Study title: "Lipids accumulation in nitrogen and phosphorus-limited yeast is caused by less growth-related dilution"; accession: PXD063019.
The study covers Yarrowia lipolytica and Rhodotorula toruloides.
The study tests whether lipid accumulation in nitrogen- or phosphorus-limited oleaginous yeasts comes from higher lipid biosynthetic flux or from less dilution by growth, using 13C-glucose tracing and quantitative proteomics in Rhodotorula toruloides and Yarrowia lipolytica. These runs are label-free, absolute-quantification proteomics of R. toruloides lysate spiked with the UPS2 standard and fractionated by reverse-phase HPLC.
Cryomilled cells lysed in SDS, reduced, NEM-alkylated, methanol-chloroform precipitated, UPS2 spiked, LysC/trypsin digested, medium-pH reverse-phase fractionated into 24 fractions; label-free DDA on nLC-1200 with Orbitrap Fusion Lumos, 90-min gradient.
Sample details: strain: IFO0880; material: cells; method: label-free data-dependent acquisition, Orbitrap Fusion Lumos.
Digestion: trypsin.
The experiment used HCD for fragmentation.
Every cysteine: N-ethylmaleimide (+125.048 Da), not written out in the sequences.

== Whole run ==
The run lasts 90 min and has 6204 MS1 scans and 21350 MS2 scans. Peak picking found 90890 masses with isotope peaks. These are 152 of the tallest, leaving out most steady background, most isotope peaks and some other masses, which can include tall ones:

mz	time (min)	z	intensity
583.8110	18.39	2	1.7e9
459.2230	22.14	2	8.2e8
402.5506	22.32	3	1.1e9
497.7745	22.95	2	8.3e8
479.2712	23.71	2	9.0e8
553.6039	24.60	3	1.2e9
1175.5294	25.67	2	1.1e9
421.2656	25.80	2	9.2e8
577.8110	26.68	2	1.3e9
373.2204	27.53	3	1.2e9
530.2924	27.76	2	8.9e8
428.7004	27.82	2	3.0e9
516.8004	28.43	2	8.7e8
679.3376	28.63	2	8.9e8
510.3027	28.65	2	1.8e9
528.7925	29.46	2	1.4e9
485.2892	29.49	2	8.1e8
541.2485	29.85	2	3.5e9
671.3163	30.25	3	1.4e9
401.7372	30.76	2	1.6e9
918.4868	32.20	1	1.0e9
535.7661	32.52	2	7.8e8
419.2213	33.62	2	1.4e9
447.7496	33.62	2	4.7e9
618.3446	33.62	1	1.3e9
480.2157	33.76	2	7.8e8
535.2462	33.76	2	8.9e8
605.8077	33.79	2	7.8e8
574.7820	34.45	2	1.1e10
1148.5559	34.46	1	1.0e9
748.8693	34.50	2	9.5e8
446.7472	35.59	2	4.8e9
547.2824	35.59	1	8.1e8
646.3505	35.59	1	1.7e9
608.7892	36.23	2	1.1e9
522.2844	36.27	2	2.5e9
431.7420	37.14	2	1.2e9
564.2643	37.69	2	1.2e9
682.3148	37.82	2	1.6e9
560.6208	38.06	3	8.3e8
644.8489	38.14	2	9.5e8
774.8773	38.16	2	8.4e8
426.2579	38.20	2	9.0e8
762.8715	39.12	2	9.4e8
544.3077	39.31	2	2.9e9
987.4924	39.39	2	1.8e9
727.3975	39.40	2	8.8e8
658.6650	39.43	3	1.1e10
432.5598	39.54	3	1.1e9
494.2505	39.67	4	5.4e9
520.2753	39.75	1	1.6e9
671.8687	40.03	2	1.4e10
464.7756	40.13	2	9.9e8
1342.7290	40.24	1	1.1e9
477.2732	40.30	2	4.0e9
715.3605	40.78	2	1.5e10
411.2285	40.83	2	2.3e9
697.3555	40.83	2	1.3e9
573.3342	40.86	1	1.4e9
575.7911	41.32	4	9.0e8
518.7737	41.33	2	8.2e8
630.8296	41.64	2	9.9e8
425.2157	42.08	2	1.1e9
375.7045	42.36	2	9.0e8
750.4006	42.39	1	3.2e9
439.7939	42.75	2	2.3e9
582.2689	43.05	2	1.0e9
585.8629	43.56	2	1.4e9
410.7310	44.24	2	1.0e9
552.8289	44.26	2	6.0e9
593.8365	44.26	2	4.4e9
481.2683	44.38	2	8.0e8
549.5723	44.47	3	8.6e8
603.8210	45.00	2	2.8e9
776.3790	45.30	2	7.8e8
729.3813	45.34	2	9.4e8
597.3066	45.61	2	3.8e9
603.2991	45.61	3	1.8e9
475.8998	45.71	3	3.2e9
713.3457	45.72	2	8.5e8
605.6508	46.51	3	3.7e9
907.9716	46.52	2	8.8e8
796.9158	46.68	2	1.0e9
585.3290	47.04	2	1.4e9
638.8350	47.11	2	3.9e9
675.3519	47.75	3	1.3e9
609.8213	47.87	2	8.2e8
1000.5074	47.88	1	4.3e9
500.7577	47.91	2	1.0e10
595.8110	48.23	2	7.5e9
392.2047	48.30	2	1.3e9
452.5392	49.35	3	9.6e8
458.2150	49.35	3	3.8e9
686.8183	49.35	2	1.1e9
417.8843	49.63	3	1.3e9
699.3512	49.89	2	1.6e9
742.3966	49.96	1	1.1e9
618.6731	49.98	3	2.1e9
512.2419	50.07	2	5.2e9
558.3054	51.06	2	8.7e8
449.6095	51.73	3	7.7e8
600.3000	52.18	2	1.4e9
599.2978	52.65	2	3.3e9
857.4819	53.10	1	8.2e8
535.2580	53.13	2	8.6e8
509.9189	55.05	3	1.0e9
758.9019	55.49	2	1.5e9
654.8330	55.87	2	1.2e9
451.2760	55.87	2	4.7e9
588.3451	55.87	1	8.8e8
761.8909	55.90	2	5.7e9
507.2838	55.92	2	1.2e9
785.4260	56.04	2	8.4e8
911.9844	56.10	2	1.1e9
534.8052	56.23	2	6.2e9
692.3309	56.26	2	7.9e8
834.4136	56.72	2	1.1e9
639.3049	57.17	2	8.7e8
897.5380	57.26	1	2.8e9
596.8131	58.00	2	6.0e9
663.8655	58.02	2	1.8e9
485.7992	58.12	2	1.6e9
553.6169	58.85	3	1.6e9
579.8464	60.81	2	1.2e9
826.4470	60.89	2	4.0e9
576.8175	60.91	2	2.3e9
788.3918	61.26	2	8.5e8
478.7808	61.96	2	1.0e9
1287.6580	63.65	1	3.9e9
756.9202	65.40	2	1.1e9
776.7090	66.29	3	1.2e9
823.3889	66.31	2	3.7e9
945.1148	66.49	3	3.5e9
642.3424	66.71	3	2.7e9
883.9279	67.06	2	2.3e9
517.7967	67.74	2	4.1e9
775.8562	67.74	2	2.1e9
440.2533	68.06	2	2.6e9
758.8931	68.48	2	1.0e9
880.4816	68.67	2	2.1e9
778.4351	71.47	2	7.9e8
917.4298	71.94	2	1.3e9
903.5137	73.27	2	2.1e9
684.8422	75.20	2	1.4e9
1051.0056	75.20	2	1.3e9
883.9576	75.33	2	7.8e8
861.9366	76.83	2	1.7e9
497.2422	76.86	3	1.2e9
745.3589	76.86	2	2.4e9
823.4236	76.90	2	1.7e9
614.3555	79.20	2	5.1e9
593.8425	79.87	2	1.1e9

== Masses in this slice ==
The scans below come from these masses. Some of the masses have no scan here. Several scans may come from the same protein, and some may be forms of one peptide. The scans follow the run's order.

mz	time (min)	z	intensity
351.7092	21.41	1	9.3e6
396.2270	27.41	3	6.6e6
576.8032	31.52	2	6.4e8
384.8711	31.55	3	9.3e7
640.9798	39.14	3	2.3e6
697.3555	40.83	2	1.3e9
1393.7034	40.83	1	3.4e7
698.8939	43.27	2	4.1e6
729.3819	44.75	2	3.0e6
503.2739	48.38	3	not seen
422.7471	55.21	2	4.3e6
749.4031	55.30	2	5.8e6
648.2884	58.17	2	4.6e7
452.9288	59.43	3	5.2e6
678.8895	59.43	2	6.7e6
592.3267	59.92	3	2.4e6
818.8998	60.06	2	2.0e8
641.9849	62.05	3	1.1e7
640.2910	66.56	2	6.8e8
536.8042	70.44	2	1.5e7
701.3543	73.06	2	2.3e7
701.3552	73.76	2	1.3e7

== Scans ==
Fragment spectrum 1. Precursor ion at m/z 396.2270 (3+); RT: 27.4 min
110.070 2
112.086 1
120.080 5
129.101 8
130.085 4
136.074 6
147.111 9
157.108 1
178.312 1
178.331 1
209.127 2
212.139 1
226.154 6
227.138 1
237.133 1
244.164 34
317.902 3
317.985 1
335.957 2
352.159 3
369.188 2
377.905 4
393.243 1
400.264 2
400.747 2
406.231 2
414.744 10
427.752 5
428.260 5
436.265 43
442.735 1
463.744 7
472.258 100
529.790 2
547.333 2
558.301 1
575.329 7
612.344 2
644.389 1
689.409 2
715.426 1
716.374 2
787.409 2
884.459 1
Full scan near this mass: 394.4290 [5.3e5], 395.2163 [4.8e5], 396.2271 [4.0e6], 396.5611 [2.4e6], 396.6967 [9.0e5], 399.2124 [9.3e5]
ID: RASLFPRDPK
Reliability: secure
Fragment matches:
112.086,imm(R-NH3)
120.080,imm(F)
129.101,y1-H2O
130.085,y1-NH3
147.111,y1
226.154,y2-H2O
227.138,y2-NH3
244.164,y2
369.188,internal PRD
400.264,a4
406.231,b7-NH3^2
414.744,b7^2
428.260,b4
463.744,b8-NH3^2
472.258,b8^2
547.333,a5
558.301,b5-NH3
575.329,b5
612.344,y5

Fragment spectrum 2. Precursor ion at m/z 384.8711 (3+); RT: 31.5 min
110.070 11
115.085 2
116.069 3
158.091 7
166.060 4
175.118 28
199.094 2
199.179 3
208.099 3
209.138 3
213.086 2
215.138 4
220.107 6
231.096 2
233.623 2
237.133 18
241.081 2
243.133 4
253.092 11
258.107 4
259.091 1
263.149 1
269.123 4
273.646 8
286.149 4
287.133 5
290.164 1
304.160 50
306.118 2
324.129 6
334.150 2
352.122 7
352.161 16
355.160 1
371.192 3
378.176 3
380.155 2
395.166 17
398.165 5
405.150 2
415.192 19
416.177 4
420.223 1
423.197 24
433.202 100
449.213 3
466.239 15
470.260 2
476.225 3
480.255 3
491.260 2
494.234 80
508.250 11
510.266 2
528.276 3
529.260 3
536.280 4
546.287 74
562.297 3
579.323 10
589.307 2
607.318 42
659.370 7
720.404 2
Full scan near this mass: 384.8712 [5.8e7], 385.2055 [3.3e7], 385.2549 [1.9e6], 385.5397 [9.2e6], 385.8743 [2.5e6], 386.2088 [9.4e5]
ID: VHDAALLEER
Reliability: secure
Fragment matches:
110.070,imm(H)
158.091,y1-NH3
175.118,y1
208.099,y3-H2O^2
209.138,a2
215.138,internal LE-CO
231.096,internal EE-CO
237.133,b2
241.081,internal EE-H2O
243.133,internal LE
253.092,internal HD
258.107,internal DAA
259.091,internal EE
273.646,y4^2
286.149,y2-H2O
287.133,y2-NH3
304.160,y2
324.129,internal HDA
334.150,b3-H2O
352.161,b3
371.192,internal DAAL
395.166,internal HDAA
415.192,y3-H2O
416.177,y3-NH3
423.197,b4
433.202,y3
466.239,a5
476.225,b5-H2O
494.234,b5
528.276,y4-H2O
529.260,y4-NH3
546.287,y4
579.323,a6
589.307,b6-H2O
607.318,b6
659.370,y5
720.404,b7

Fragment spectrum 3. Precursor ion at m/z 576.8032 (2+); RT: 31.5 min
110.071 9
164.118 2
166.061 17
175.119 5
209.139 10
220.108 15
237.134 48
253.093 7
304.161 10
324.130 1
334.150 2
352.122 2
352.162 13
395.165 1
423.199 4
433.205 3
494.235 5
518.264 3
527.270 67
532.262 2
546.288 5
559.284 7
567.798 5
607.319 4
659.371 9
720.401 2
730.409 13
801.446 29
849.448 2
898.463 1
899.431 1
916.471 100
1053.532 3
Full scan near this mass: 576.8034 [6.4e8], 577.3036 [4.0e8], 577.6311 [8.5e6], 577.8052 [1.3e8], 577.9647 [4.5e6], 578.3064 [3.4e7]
Same neutral mass as scan 2, at another charge and at about the same time. Recurring here: that scan's b5, b6, b7, y1, y2, y3, y4 and y5.
ID: VHDAALLEER
Reliability: secure
Fragment matches:
110.071,imm(H)
175.119,y1
209.139,a2
237.134,b2
253.093,internal HD
304.161,y2
324.130,internal HDA
334.150,b3-H2O
352.162,b3
395.165,internal HDAA
423.199,b4
433.205,y3
494.235,b5
518.264,y9-H2O^2
527.270,y9^2
546.288,y4
567.798,precursor-H2O^2
607.319,b6
659.371,y5
720.401,b7
730.409,y6
801.446,y7
849.448,b8
898.463,y8-H2O
916.471,y8
1053.532,y9

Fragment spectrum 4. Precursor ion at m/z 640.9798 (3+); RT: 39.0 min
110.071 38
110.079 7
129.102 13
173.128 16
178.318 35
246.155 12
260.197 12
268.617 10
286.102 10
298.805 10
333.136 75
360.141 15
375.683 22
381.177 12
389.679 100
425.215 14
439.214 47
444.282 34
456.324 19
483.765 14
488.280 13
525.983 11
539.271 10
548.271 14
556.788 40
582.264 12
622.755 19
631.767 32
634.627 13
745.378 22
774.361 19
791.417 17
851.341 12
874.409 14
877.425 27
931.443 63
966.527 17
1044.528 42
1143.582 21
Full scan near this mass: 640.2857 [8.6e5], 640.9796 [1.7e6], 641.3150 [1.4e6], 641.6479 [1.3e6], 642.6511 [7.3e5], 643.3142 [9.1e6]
ID: HSSSHEIVLGEN(deam)GEPLSK
Reliability: probable
Fragment matches:
110.071,imm(H)
129.102,y1-H2O
268.617,b5^2
333.136,b6^2
389.679,b7^2
439.214,b8^2
444.282,y4
745.378,y7
874.409,y8
877.425,b8
931.443,y9
1044.528,y10
1143.582,y11

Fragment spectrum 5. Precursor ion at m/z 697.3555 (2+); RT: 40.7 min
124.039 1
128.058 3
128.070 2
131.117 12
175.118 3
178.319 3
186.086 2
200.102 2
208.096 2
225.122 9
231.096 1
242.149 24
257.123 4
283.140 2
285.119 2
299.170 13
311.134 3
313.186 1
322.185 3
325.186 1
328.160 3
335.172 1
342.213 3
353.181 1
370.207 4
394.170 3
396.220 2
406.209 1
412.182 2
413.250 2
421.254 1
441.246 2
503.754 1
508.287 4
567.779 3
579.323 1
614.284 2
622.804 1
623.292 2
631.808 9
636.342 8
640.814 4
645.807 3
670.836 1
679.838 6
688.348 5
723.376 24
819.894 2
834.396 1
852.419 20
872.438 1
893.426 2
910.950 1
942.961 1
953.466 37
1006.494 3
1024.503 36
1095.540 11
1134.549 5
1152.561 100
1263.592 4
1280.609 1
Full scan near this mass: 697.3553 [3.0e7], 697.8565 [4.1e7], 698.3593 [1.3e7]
ID: LQGAATESGASVFR
Reliability: secure
Fragment matches:
175.118,y1
186.086,internal QG
200.102,internal GAA
225.122,b2-NH3
231.096,internal TE
242.149,b2
257.123,internal QGA
299.170,b3
322.185,y2
328.160,internal QGAA
342.213,a4
353.181,b4-NH3
370.207,b4
413.250,a5
421.254,y3
441.246,b5
503.754,y10-H2O^2
508.287,y4
567.779,y12-H2O^2
579.323,y5
631.808,y13-H2O^2
636.342,y6
640.814,y13^2
688.348,precursor-H2O^2
723.376,y7
852.419,y8
953.466,y9
1006.494,y10-H2O
1024.503,y10
1095.540,y11
1134.549,y12-H2O
1152.561,y12
1263.592,y13-NH3
1280.609,y13

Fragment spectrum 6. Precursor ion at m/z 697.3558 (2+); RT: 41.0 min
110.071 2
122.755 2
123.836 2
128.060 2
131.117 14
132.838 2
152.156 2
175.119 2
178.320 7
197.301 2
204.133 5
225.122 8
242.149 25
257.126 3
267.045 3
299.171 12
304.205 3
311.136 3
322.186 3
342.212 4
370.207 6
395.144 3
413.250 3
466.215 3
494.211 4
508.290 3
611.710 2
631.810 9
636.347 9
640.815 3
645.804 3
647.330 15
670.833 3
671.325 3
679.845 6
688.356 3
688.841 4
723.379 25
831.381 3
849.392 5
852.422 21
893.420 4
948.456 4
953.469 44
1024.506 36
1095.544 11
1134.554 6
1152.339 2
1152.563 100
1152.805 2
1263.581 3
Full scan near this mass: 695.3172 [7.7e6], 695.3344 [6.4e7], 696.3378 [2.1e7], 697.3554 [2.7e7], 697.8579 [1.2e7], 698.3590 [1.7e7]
The same precursor as scan 5 and at about the same time. Shared peaks include scan 5's y6, y7, y8, y9, y10, y11, y12 and y13^2.
ID: LQGAATESGASVFR
Reliability: secure
Fragment matches:
175.119,y1
225.122,b2-NH3
242.149,b2
257.126,internal QGA
299.171,b3
322.186,y2
342.212,a4
370.207,b4
508.290,y4
631.810,y13-H2O^2
636.347,y6
640.815,y13^2
688.356,precursor-H2O^2
688.841,precursor-NH3^2
723.379,y7
852.422,y8
953.469,y9
1024.506,y10
1095.544,y11
1134.554,y12-H2O
1152.563,y12

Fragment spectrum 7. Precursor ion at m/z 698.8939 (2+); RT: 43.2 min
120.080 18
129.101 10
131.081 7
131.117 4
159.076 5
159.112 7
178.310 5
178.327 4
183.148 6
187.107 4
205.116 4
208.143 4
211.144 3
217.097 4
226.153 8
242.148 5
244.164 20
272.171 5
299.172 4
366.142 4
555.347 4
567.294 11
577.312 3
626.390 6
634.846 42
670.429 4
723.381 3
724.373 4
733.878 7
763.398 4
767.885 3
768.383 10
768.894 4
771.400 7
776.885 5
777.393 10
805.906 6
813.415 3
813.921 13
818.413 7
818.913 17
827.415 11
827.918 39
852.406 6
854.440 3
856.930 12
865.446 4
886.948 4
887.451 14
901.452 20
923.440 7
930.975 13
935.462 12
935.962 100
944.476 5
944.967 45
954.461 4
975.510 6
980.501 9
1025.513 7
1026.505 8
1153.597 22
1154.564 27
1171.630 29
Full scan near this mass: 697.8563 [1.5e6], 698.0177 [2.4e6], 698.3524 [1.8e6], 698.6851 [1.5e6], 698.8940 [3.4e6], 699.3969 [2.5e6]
ID: KPPVAYDAPTLPK
Reliability: secure
Fragment matches:
129.101,y1-H2O
208.143,b2-H2O
226.153,b2
244.164,y2
555.347,y5
577.312,b11^2
626.390,y6
634.846,y12^2
771.400,b7
887.451,y8-NH3
975.510,y9
1171.630,y11

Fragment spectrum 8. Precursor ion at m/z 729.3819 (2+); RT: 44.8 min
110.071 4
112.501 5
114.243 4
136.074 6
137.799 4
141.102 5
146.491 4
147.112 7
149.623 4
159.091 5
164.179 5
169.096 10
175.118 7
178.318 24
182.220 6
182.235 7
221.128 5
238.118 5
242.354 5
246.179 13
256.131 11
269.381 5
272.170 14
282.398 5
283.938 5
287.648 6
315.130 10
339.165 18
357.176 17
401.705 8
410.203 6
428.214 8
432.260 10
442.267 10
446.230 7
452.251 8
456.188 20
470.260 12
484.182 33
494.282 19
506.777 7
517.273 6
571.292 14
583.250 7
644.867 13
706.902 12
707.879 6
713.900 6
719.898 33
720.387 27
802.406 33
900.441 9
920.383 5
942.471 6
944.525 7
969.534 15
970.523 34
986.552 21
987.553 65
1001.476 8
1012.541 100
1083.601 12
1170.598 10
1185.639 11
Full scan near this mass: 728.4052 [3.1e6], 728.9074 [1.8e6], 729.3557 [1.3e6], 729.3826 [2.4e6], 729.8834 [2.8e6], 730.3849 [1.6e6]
ID: SSLSAPLPSTAPSSR
Reliability: secure
Fragment matches:
175.118,y1
238.118,internal SAP-H2O
256.131,internal SAP
357.176,b4-H2O
401.705,y8^2
428.214,b5-H2O
446.230,b5
506.777,y10^2
517.273,y5
720.387,precursor-H2O^2
802.406,y8
1012.541,b11
1083.601,y11
1170.598,y12

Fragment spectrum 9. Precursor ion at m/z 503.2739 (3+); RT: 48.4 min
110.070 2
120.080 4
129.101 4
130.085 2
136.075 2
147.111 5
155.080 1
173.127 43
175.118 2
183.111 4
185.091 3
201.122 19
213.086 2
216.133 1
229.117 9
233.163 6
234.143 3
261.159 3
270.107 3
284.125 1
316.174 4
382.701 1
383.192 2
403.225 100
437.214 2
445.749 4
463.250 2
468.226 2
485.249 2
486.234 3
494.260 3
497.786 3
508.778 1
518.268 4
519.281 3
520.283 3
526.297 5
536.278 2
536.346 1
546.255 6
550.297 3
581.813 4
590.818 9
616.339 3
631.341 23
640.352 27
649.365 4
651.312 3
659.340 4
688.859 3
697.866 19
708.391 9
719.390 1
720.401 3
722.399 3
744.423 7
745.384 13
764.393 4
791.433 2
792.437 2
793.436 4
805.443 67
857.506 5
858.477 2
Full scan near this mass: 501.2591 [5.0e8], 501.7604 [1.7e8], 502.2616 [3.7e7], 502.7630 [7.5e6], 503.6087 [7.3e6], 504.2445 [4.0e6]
ID: none found

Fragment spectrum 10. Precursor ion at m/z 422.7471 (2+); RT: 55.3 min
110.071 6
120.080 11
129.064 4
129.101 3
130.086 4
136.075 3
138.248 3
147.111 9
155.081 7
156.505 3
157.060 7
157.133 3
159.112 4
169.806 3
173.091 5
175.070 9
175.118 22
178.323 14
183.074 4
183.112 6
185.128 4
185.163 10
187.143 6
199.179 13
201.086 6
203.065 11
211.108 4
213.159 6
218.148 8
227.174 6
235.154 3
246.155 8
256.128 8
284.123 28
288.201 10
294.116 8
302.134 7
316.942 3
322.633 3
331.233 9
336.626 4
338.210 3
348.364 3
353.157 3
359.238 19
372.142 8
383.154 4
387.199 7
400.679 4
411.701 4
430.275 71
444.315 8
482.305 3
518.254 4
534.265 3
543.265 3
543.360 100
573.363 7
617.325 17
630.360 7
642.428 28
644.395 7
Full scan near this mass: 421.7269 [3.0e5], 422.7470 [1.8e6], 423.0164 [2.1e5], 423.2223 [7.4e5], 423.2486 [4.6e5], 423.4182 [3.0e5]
ID: DSVLALAR
Reliability: secure
Fragment matches:
157.133,internal LA-CO
175.070,a2
175.118,y1
185.128,internal LA
185.163,internal VL-CO
203.065,b2
213.159,internal VL
246.155,y2
284.123,b3-H2O
302.134,b3
359.238,y3
430.275,y4
543.360,y5
642.428,y6

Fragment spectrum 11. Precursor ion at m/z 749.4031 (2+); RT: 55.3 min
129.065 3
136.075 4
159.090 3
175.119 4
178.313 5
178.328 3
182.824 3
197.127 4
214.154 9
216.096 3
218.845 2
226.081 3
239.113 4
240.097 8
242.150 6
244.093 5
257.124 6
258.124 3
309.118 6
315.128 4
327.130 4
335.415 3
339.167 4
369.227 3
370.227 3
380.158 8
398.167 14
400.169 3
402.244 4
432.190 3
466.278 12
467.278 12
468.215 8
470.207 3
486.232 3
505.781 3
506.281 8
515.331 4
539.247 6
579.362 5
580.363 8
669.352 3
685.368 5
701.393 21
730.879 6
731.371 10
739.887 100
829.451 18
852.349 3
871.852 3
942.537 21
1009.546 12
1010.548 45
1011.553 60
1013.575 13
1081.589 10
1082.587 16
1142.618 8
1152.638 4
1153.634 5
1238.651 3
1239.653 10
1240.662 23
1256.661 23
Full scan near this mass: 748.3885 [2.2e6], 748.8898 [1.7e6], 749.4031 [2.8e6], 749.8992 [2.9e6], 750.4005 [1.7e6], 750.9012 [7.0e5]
ID: QLNEALQGELGVAR
Reliability: secure
Fragment matches:
175.119,y1
214.154,a2
242.150,b2
315.128,internal NEA
339.167,b3-NH3
402.244,y4
468.215,b4-NH3
515.331,y5
539.247,b5-NH3
669.352,b6
685.368,y13^2
701.393,y7
829.451,y8
942.537,y9
1013.575,y10
1142.618,y11
1238.651,y12-H2O
1256.661,y12
Likely interfering peptide: QQSAAPAFDLPPPR/2 at m/z 747.89, with b2 257.124, y3 369.227, y4 466.278, b5 486.232, y5 579.362, y9 1009.546

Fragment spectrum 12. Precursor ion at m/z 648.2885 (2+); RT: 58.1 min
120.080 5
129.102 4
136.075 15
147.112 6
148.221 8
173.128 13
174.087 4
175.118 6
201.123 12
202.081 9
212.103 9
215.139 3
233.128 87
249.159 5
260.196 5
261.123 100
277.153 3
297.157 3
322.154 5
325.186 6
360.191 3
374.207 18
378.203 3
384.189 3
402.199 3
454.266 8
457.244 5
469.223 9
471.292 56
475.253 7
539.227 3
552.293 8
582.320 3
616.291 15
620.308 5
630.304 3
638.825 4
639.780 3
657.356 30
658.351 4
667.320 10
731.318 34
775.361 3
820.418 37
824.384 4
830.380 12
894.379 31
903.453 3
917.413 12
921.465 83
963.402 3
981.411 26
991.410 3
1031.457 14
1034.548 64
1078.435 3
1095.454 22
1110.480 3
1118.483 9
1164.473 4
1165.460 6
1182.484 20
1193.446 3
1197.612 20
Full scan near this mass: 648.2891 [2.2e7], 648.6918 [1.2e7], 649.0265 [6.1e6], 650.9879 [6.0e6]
ID: LSNSYDFFM(ox)R
Reliability: secure
Fragment matches:
120.080,imm(F)
136.075,imm(Y)
173.128,a2
175.118,y1
201.123,b2
297.157,b3-H2O
322.154,y2
384.189,b4-H2O
402.199,b4
469.223,y3
539.227,y8-H2O^2
552.293,y4-CH4SO
616.291,y4
639.780,precursor-NH3^2
667.320,y5-CH4SO
731.318,y5
830.380,y6-CH4SO
894.379,y6
917.413,y7-CH4SO
963.402,y7-H2O
981.411,y7
1031.457,y8-CH4SO
1078.435,y8-NH3
1095.454,y8
1118.483,y9-CH4SO
1164.473,y9-H2O
1165.460,y9-NH3
1182.484,y9

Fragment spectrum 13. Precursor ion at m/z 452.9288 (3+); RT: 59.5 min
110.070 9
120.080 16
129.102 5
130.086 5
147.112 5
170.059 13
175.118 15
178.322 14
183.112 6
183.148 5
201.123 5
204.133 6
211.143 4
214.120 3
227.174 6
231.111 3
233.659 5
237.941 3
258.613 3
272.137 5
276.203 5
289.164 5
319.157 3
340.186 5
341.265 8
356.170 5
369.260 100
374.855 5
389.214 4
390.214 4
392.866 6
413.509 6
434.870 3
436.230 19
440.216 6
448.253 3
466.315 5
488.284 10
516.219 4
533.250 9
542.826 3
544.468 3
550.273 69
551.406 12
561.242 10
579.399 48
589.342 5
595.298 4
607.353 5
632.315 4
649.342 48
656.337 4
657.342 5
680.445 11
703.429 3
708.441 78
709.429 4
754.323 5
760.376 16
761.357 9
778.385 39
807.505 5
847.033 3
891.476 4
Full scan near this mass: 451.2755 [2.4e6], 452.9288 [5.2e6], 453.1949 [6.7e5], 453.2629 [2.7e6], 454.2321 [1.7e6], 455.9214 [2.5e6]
ID: RLVPIEVNFNR
Reliability: secure
Fragment matches:
120.080,imm(F)
175.118,y1
183.148,internal PI-CO
211.143,internal PI
214.120,internal VN
233.659,b4^2
272.137,y2-NH3
289.164,y2
340.186,internal PIE
341.265,a3
369.260,b3
436.230,y3
466.315,b4
533.250,y4-NH3
550.273,y4
551.406,a5
579.399,b5
632.315,y5-NH3
649.342,y5
680.445,a6
708.441,b6
760.376,y6-H2O
761.357,y6-NH3
778.385,y6
807.505,b7
891.476,y7

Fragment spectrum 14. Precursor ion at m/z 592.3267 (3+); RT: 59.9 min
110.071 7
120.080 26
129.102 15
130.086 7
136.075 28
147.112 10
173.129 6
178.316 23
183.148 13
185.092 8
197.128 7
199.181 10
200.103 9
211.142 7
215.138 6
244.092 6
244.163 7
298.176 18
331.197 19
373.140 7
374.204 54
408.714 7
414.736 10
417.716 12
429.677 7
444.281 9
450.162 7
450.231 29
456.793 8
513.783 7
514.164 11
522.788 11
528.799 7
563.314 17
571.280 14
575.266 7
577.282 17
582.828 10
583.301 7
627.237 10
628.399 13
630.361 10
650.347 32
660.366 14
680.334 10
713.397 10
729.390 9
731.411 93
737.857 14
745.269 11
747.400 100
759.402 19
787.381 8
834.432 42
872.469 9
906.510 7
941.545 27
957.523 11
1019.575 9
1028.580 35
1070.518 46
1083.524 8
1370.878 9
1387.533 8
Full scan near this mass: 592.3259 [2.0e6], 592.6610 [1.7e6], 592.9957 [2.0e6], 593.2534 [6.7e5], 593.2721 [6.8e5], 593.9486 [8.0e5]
ID: KPTVSFAPLSPSLTSSR
Reliability: secure
Fragment matches:
120.080,imm(F)
183.148,internal PL-CO
185.092,internal SP
197.128,internal LT-H2O
211.142,internal PL
215.138,internal LT
298.176,internal PTV
374.204,y7^2
408.714,y8-H2O^2
414.736,b8^2
417.716,y8^2
450.231,y4
513.783,y10-H2O^2
522.788,y10^2
563.314,y5
650.347,y6
660.366,b6
713.397,b7-H2O
729.390,y7-H2O
731.411,b7
747.400,y7
834.432,y8
941.545,b9
1028.580,b10

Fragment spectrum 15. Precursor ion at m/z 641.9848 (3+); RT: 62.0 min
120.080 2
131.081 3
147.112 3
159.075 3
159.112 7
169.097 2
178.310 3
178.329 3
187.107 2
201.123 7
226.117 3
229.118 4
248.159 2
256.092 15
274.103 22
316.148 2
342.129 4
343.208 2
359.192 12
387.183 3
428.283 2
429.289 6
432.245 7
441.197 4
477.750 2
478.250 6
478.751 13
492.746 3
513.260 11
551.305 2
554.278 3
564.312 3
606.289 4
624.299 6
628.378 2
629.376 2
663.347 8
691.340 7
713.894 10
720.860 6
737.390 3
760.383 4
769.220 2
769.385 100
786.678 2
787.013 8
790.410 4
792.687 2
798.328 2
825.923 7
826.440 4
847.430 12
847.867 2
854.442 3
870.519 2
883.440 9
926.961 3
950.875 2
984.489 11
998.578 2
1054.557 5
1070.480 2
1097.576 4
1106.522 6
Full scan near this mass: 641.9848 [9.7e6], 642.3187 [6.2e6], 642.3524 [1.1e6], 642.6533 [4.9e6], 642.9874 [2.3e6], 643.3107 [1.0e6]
ID: ASDIPDEVLHGPGGFPSTK
Reliability: secure
Fragment matches:
120.080,imm(F)
131.081,a2
147.112,y1
159.075,b2
201.123,internal DI-CO
229.118,internal DI
248.159,y2
256.092,b3-H2O
274.103,b3
316.148,internal SDI
342.129,internal PDE
359.192,a4
387.183,b4
432.245,y4
441.197,internal DIPD
492.746,y10^2
554.278,internal PDEVL
663.347,y13^2
691.340,internal PDEVLH
720.860,y14^2
760.383,y15-H2O^2
769.385,y15^2
790.410,y8
825.923,y16^2
847.430,y9
883.440,y17^2
926.961,y18^2
984.489,y10
1097.576,y11

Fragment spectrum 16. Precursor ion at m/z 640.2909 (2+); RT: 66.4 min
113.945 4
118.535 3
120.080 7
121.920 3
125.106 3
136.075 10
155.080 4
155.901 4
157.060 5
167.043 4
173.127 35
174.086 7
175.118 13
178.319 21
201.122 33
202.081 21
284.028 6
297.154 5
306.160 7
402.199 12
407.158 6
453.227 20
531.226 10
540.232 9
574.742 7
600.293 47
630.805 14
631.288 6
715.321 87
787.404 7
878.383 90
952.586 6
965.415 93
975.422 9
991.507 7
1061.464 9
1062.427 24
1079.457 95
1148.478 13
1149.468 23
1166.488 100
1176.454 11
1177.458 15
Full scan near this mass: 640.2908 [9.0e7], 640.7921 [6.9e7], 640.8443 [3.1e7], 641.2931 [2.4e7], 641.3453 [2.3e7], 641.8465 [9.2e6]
Against scan 12, this peptide measures about 16.00 Da lighter. Recurring here: that scan's b2, b4 and y1. Shifted by that mass: scan 12's y2 to 306.160, y3 to 453.227, y4 to 600.293, y5 to 715.321, y6 to 878.383.
ID: LSNSYDFFMR
Reliability: secure
Fragment matches:
120.080,imm(F)
136.075,imm(Y)
173.127,a2
174.086,internal SN-CO
175.118,y1
201.122,b2
202.081,internal SN
297.154,b3-H2O
306.160,y2
402.199,b4
453.227,y3
531.226,y8-H2O^2
540.232,y8^2
574.742,y9-H2O^2
600.293,y4
631.288,precursor-H2O^2
715.321,y5
878.383,y6
965.415,y7
1062.427,y8-NH3
1079.457,y8
1148.478,y9-H2O
1149.468,y9-NH3
1166.488,y9

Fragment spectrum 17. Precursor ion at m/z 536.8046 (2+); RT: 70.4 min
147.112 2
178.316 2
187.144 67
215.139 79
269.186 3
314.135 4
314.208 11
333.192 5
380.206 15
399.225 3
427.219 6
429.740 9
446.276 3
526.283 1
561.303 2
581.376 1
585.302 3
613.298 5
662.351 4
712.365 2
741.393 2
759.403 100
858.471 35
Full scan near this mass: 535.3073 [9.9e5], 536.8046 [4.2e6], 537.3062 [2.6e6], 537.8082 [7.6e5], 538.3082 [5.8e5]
ID: TLVPTDLWK
Reliability: secure
Fragment matches:
147.112,y1
187.144,a2
215.139,b2
314.135,internal PTD
314.208,b3
333.192,y2
380.206,y6^2
427.219,internal PTDL
429.740,y7^2
446.276,y3
561.303,y4
613.298,internal PTDLW
662.351,y5
741.393,y6-H2O
759.403,y6
858.471,y7

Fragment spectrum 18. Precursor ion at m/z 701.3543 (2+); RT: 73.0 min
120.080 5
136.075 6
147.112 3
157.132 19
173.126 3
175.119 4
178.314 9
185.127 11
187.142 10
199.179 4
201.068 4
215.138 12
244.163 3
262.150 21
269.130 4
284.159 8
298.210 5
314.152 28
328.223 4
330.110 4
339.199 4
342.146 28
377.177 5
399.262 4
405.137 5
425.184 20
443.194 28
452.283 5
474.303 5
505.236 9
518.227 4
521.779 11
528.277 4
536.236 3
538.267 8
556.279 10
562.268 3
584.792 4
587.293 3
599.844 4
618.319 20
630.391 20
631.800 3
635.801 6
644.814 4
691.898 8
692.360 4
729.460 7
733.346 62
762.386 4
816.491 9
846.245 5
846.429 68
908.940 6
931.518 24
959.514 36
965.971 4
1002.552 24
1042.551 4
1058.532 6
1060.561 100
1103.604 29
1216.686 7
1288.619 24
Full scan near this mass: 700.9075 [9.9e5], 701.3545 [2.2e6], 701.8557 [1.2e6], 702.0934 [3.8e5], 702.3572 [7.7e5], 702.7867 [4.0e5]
ID: ICTLIDLQDSR
Reliability: secure
Fragment matches:
175.119,y1
187.142,internal TL-CO
215.138,internal TL
262.150,y2
314.152,a2
328.223,internal TLI
330.110,internal CT
342.146,b2
377.177,y3
425.184,b3-H2O
443.194,b3
505.236,y4
521.779,y9-H2O^2
538.267,b4-H2O
556.279,b4
618.319,y5
635.801,y10-H2O^2
644.814,y10^2
733.346,y6
846.429,y7
959.514,y8
1042.551,y9-H2O
1060.561,y9
1288.619,y10

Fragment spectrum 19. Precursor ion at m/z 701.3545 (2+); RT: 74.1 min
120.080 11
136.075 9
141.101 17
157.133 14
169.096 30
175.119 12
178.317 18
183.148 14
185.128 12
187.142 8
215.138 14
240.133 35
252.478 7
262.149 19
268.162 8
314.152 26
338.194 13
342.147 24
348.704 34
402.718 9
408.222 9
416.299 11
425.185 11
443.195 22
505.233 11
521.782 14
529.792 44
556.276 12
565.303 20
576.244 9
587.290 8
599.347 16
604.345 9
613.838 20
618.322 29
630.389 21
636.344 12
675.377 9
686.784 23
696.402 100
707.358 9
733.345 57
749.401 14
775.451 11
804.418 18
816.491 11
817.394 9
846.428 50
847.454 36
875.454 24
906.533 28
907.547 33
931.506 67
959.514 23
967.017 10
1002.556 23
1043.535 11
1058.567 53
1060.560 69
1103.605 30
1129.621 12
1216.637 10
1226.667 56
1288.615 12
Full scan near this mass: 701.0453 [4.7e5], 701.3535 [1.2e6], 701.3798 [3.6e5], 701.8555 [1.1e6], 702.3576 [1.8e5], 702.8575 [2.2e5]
Same precursor as scan 18. The peaks in common include that scan's y2, y4, y5, y6, y7, y8, y9 and y10.
ID: ICTLIDLQDSR
Reliability: secure
Fragment matches:
175.119,y1
262.149,y2
314.152,a2
342.147,b2
425.185,b3-H2O
443.195,b3
505.233,y4
521.782,y9-H2O^2
556.276,b4
618.322,y5
733.345,y6
846.428,y7
959.514,y8
1043.535,y9-NH3
1060.560,y9
1288.615,y10

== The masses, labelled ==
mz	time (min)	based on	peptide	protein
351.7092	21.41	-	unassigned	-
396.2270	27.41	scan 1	RASLFPRDPK	Aspartate--tRNA ligase, cytoplasmic (A0A2T0AB94)
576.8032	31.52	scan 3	VHDAALLEER	Aspartate--tRNA ligase, cytoplasmic (A0A2T0AB94)
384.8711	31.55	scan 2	VHDAALLEER	Aspartate--tRNA ligase, cytoplasmic (A0A2T0AB94)
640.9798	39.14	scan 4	HSSSHEIVLGEN(deam)GEPLSK	Aspartate--tRNA ligase, cytoplasmic (A0A2T0AB94)
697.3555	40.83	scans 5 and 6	LQGAATESGASVFR	Aspartate--tRNA ligase, cytoplasmic (A0A2T0AB94)
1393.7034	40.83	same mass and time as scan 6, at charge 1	LQGAATESGASVFR	Aspartate--tRNA ligase, cytoplasmic (A0A2T0AB94)
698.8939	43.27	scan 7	KPPVAYDAPTLPK	BY PROTMAP: gi|342319082|gb|EGU11033.1| Proteophosphoglycan ppg4 [Rhodotorula glutinis ATCC 204091] (A0A0K3C829)
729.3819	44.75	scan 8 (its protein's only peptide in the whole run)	SSLSAPLPSTAPSSR	Large ribosomal subunit protein mL43 (A0A061AG12) (rests on one peptide)
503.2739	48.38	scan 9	unassigned	-
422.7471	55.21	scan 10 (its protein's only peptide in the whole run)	DSVLALAR	branched-chain-amino-acid transaminase (A0A061BJJ1) (or a close relative) (rests on one peptide)
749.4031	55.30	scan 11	QLNEALQGELGVAR	BY PROTMAP: gi|342319082|gb|EGU11033.1| Proteophosphoglycan ppg4 [Rhodotorula glutinis ATCC 204091] (A0A0K3C829)
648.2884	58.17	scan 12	LSNSYDFFM(ox)R	Aspartate--tRNA ligase, cytoplasmic (A0A2T0AB94)
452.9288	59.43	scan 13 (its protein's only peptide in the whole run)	RLVPIEVNFNR	DNA repair protein RAD50 (A0A2S9ZY21) (rests on one peptide)
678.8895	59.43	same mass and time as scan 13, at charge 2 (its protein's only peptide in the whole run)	RLVPIEVNFNR	DNA repair protein RAD50 (A0A2S9ZY21) (rests on one peptide)
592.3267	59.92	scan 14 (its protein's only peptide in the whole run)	KPTVSFAPLSPSLTSSR	non-specific serine/threonine protein kinase (A0A0K3CKC1) (rests on one peptide)
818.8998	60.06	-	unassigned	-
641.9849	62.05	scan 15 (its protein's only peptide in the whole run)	ASDIPDEVLHGPGGFPSTK	BY PROTMAP: gi|472588101|gb|EMS25573.1| protein of uncharacterized CysZ family [Rhodosporidium toruloides NP11] (A0A0K3CIJ2) (rests on one peptide)
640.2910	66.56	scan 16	LSNSYDFFMR	Aspartate--tRNA ligase, cytoplasmic (A0A2T0AB94)
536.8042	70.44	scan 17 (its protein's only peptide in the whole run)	TLVPTDLWK	ABC transporter (A0A2T0AAR4) (rests on one peptide)
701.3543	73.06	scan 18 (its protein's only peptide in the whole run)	ICTLIDLQDSR	Clathrin light chain (A0A061AHW3) (rests on one peptide)
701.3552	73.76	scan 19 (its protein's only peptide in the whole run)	ICTLIDLQDSR	Clathrin light chain (A0A061AHW3) (rests on one peptide)

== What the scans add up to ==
- Scans 1, 2, 3, 4, 5, 6, 12 and 16: 5 peptides of Aspartate--tRNA ligase, cytoplasmic (AAT19DRAFT_14258, A0A2T0AB94). These scans cover residues 95-112, 351-364, 547-556, 567-576 and 623-632 of its 636 residues.
- Scans 7 and 11: 2 peptides of BY PROTMAP: gi|342319082|gb|EGU11033.1| Proteophosphoglycan ppg4 [Rhodotorula glutinis ATCC 204091] (FGENESH: predicted gene_3.171, A0A0K3C829). These scans cover residues 246-258 and 353-366 of its 758 residues.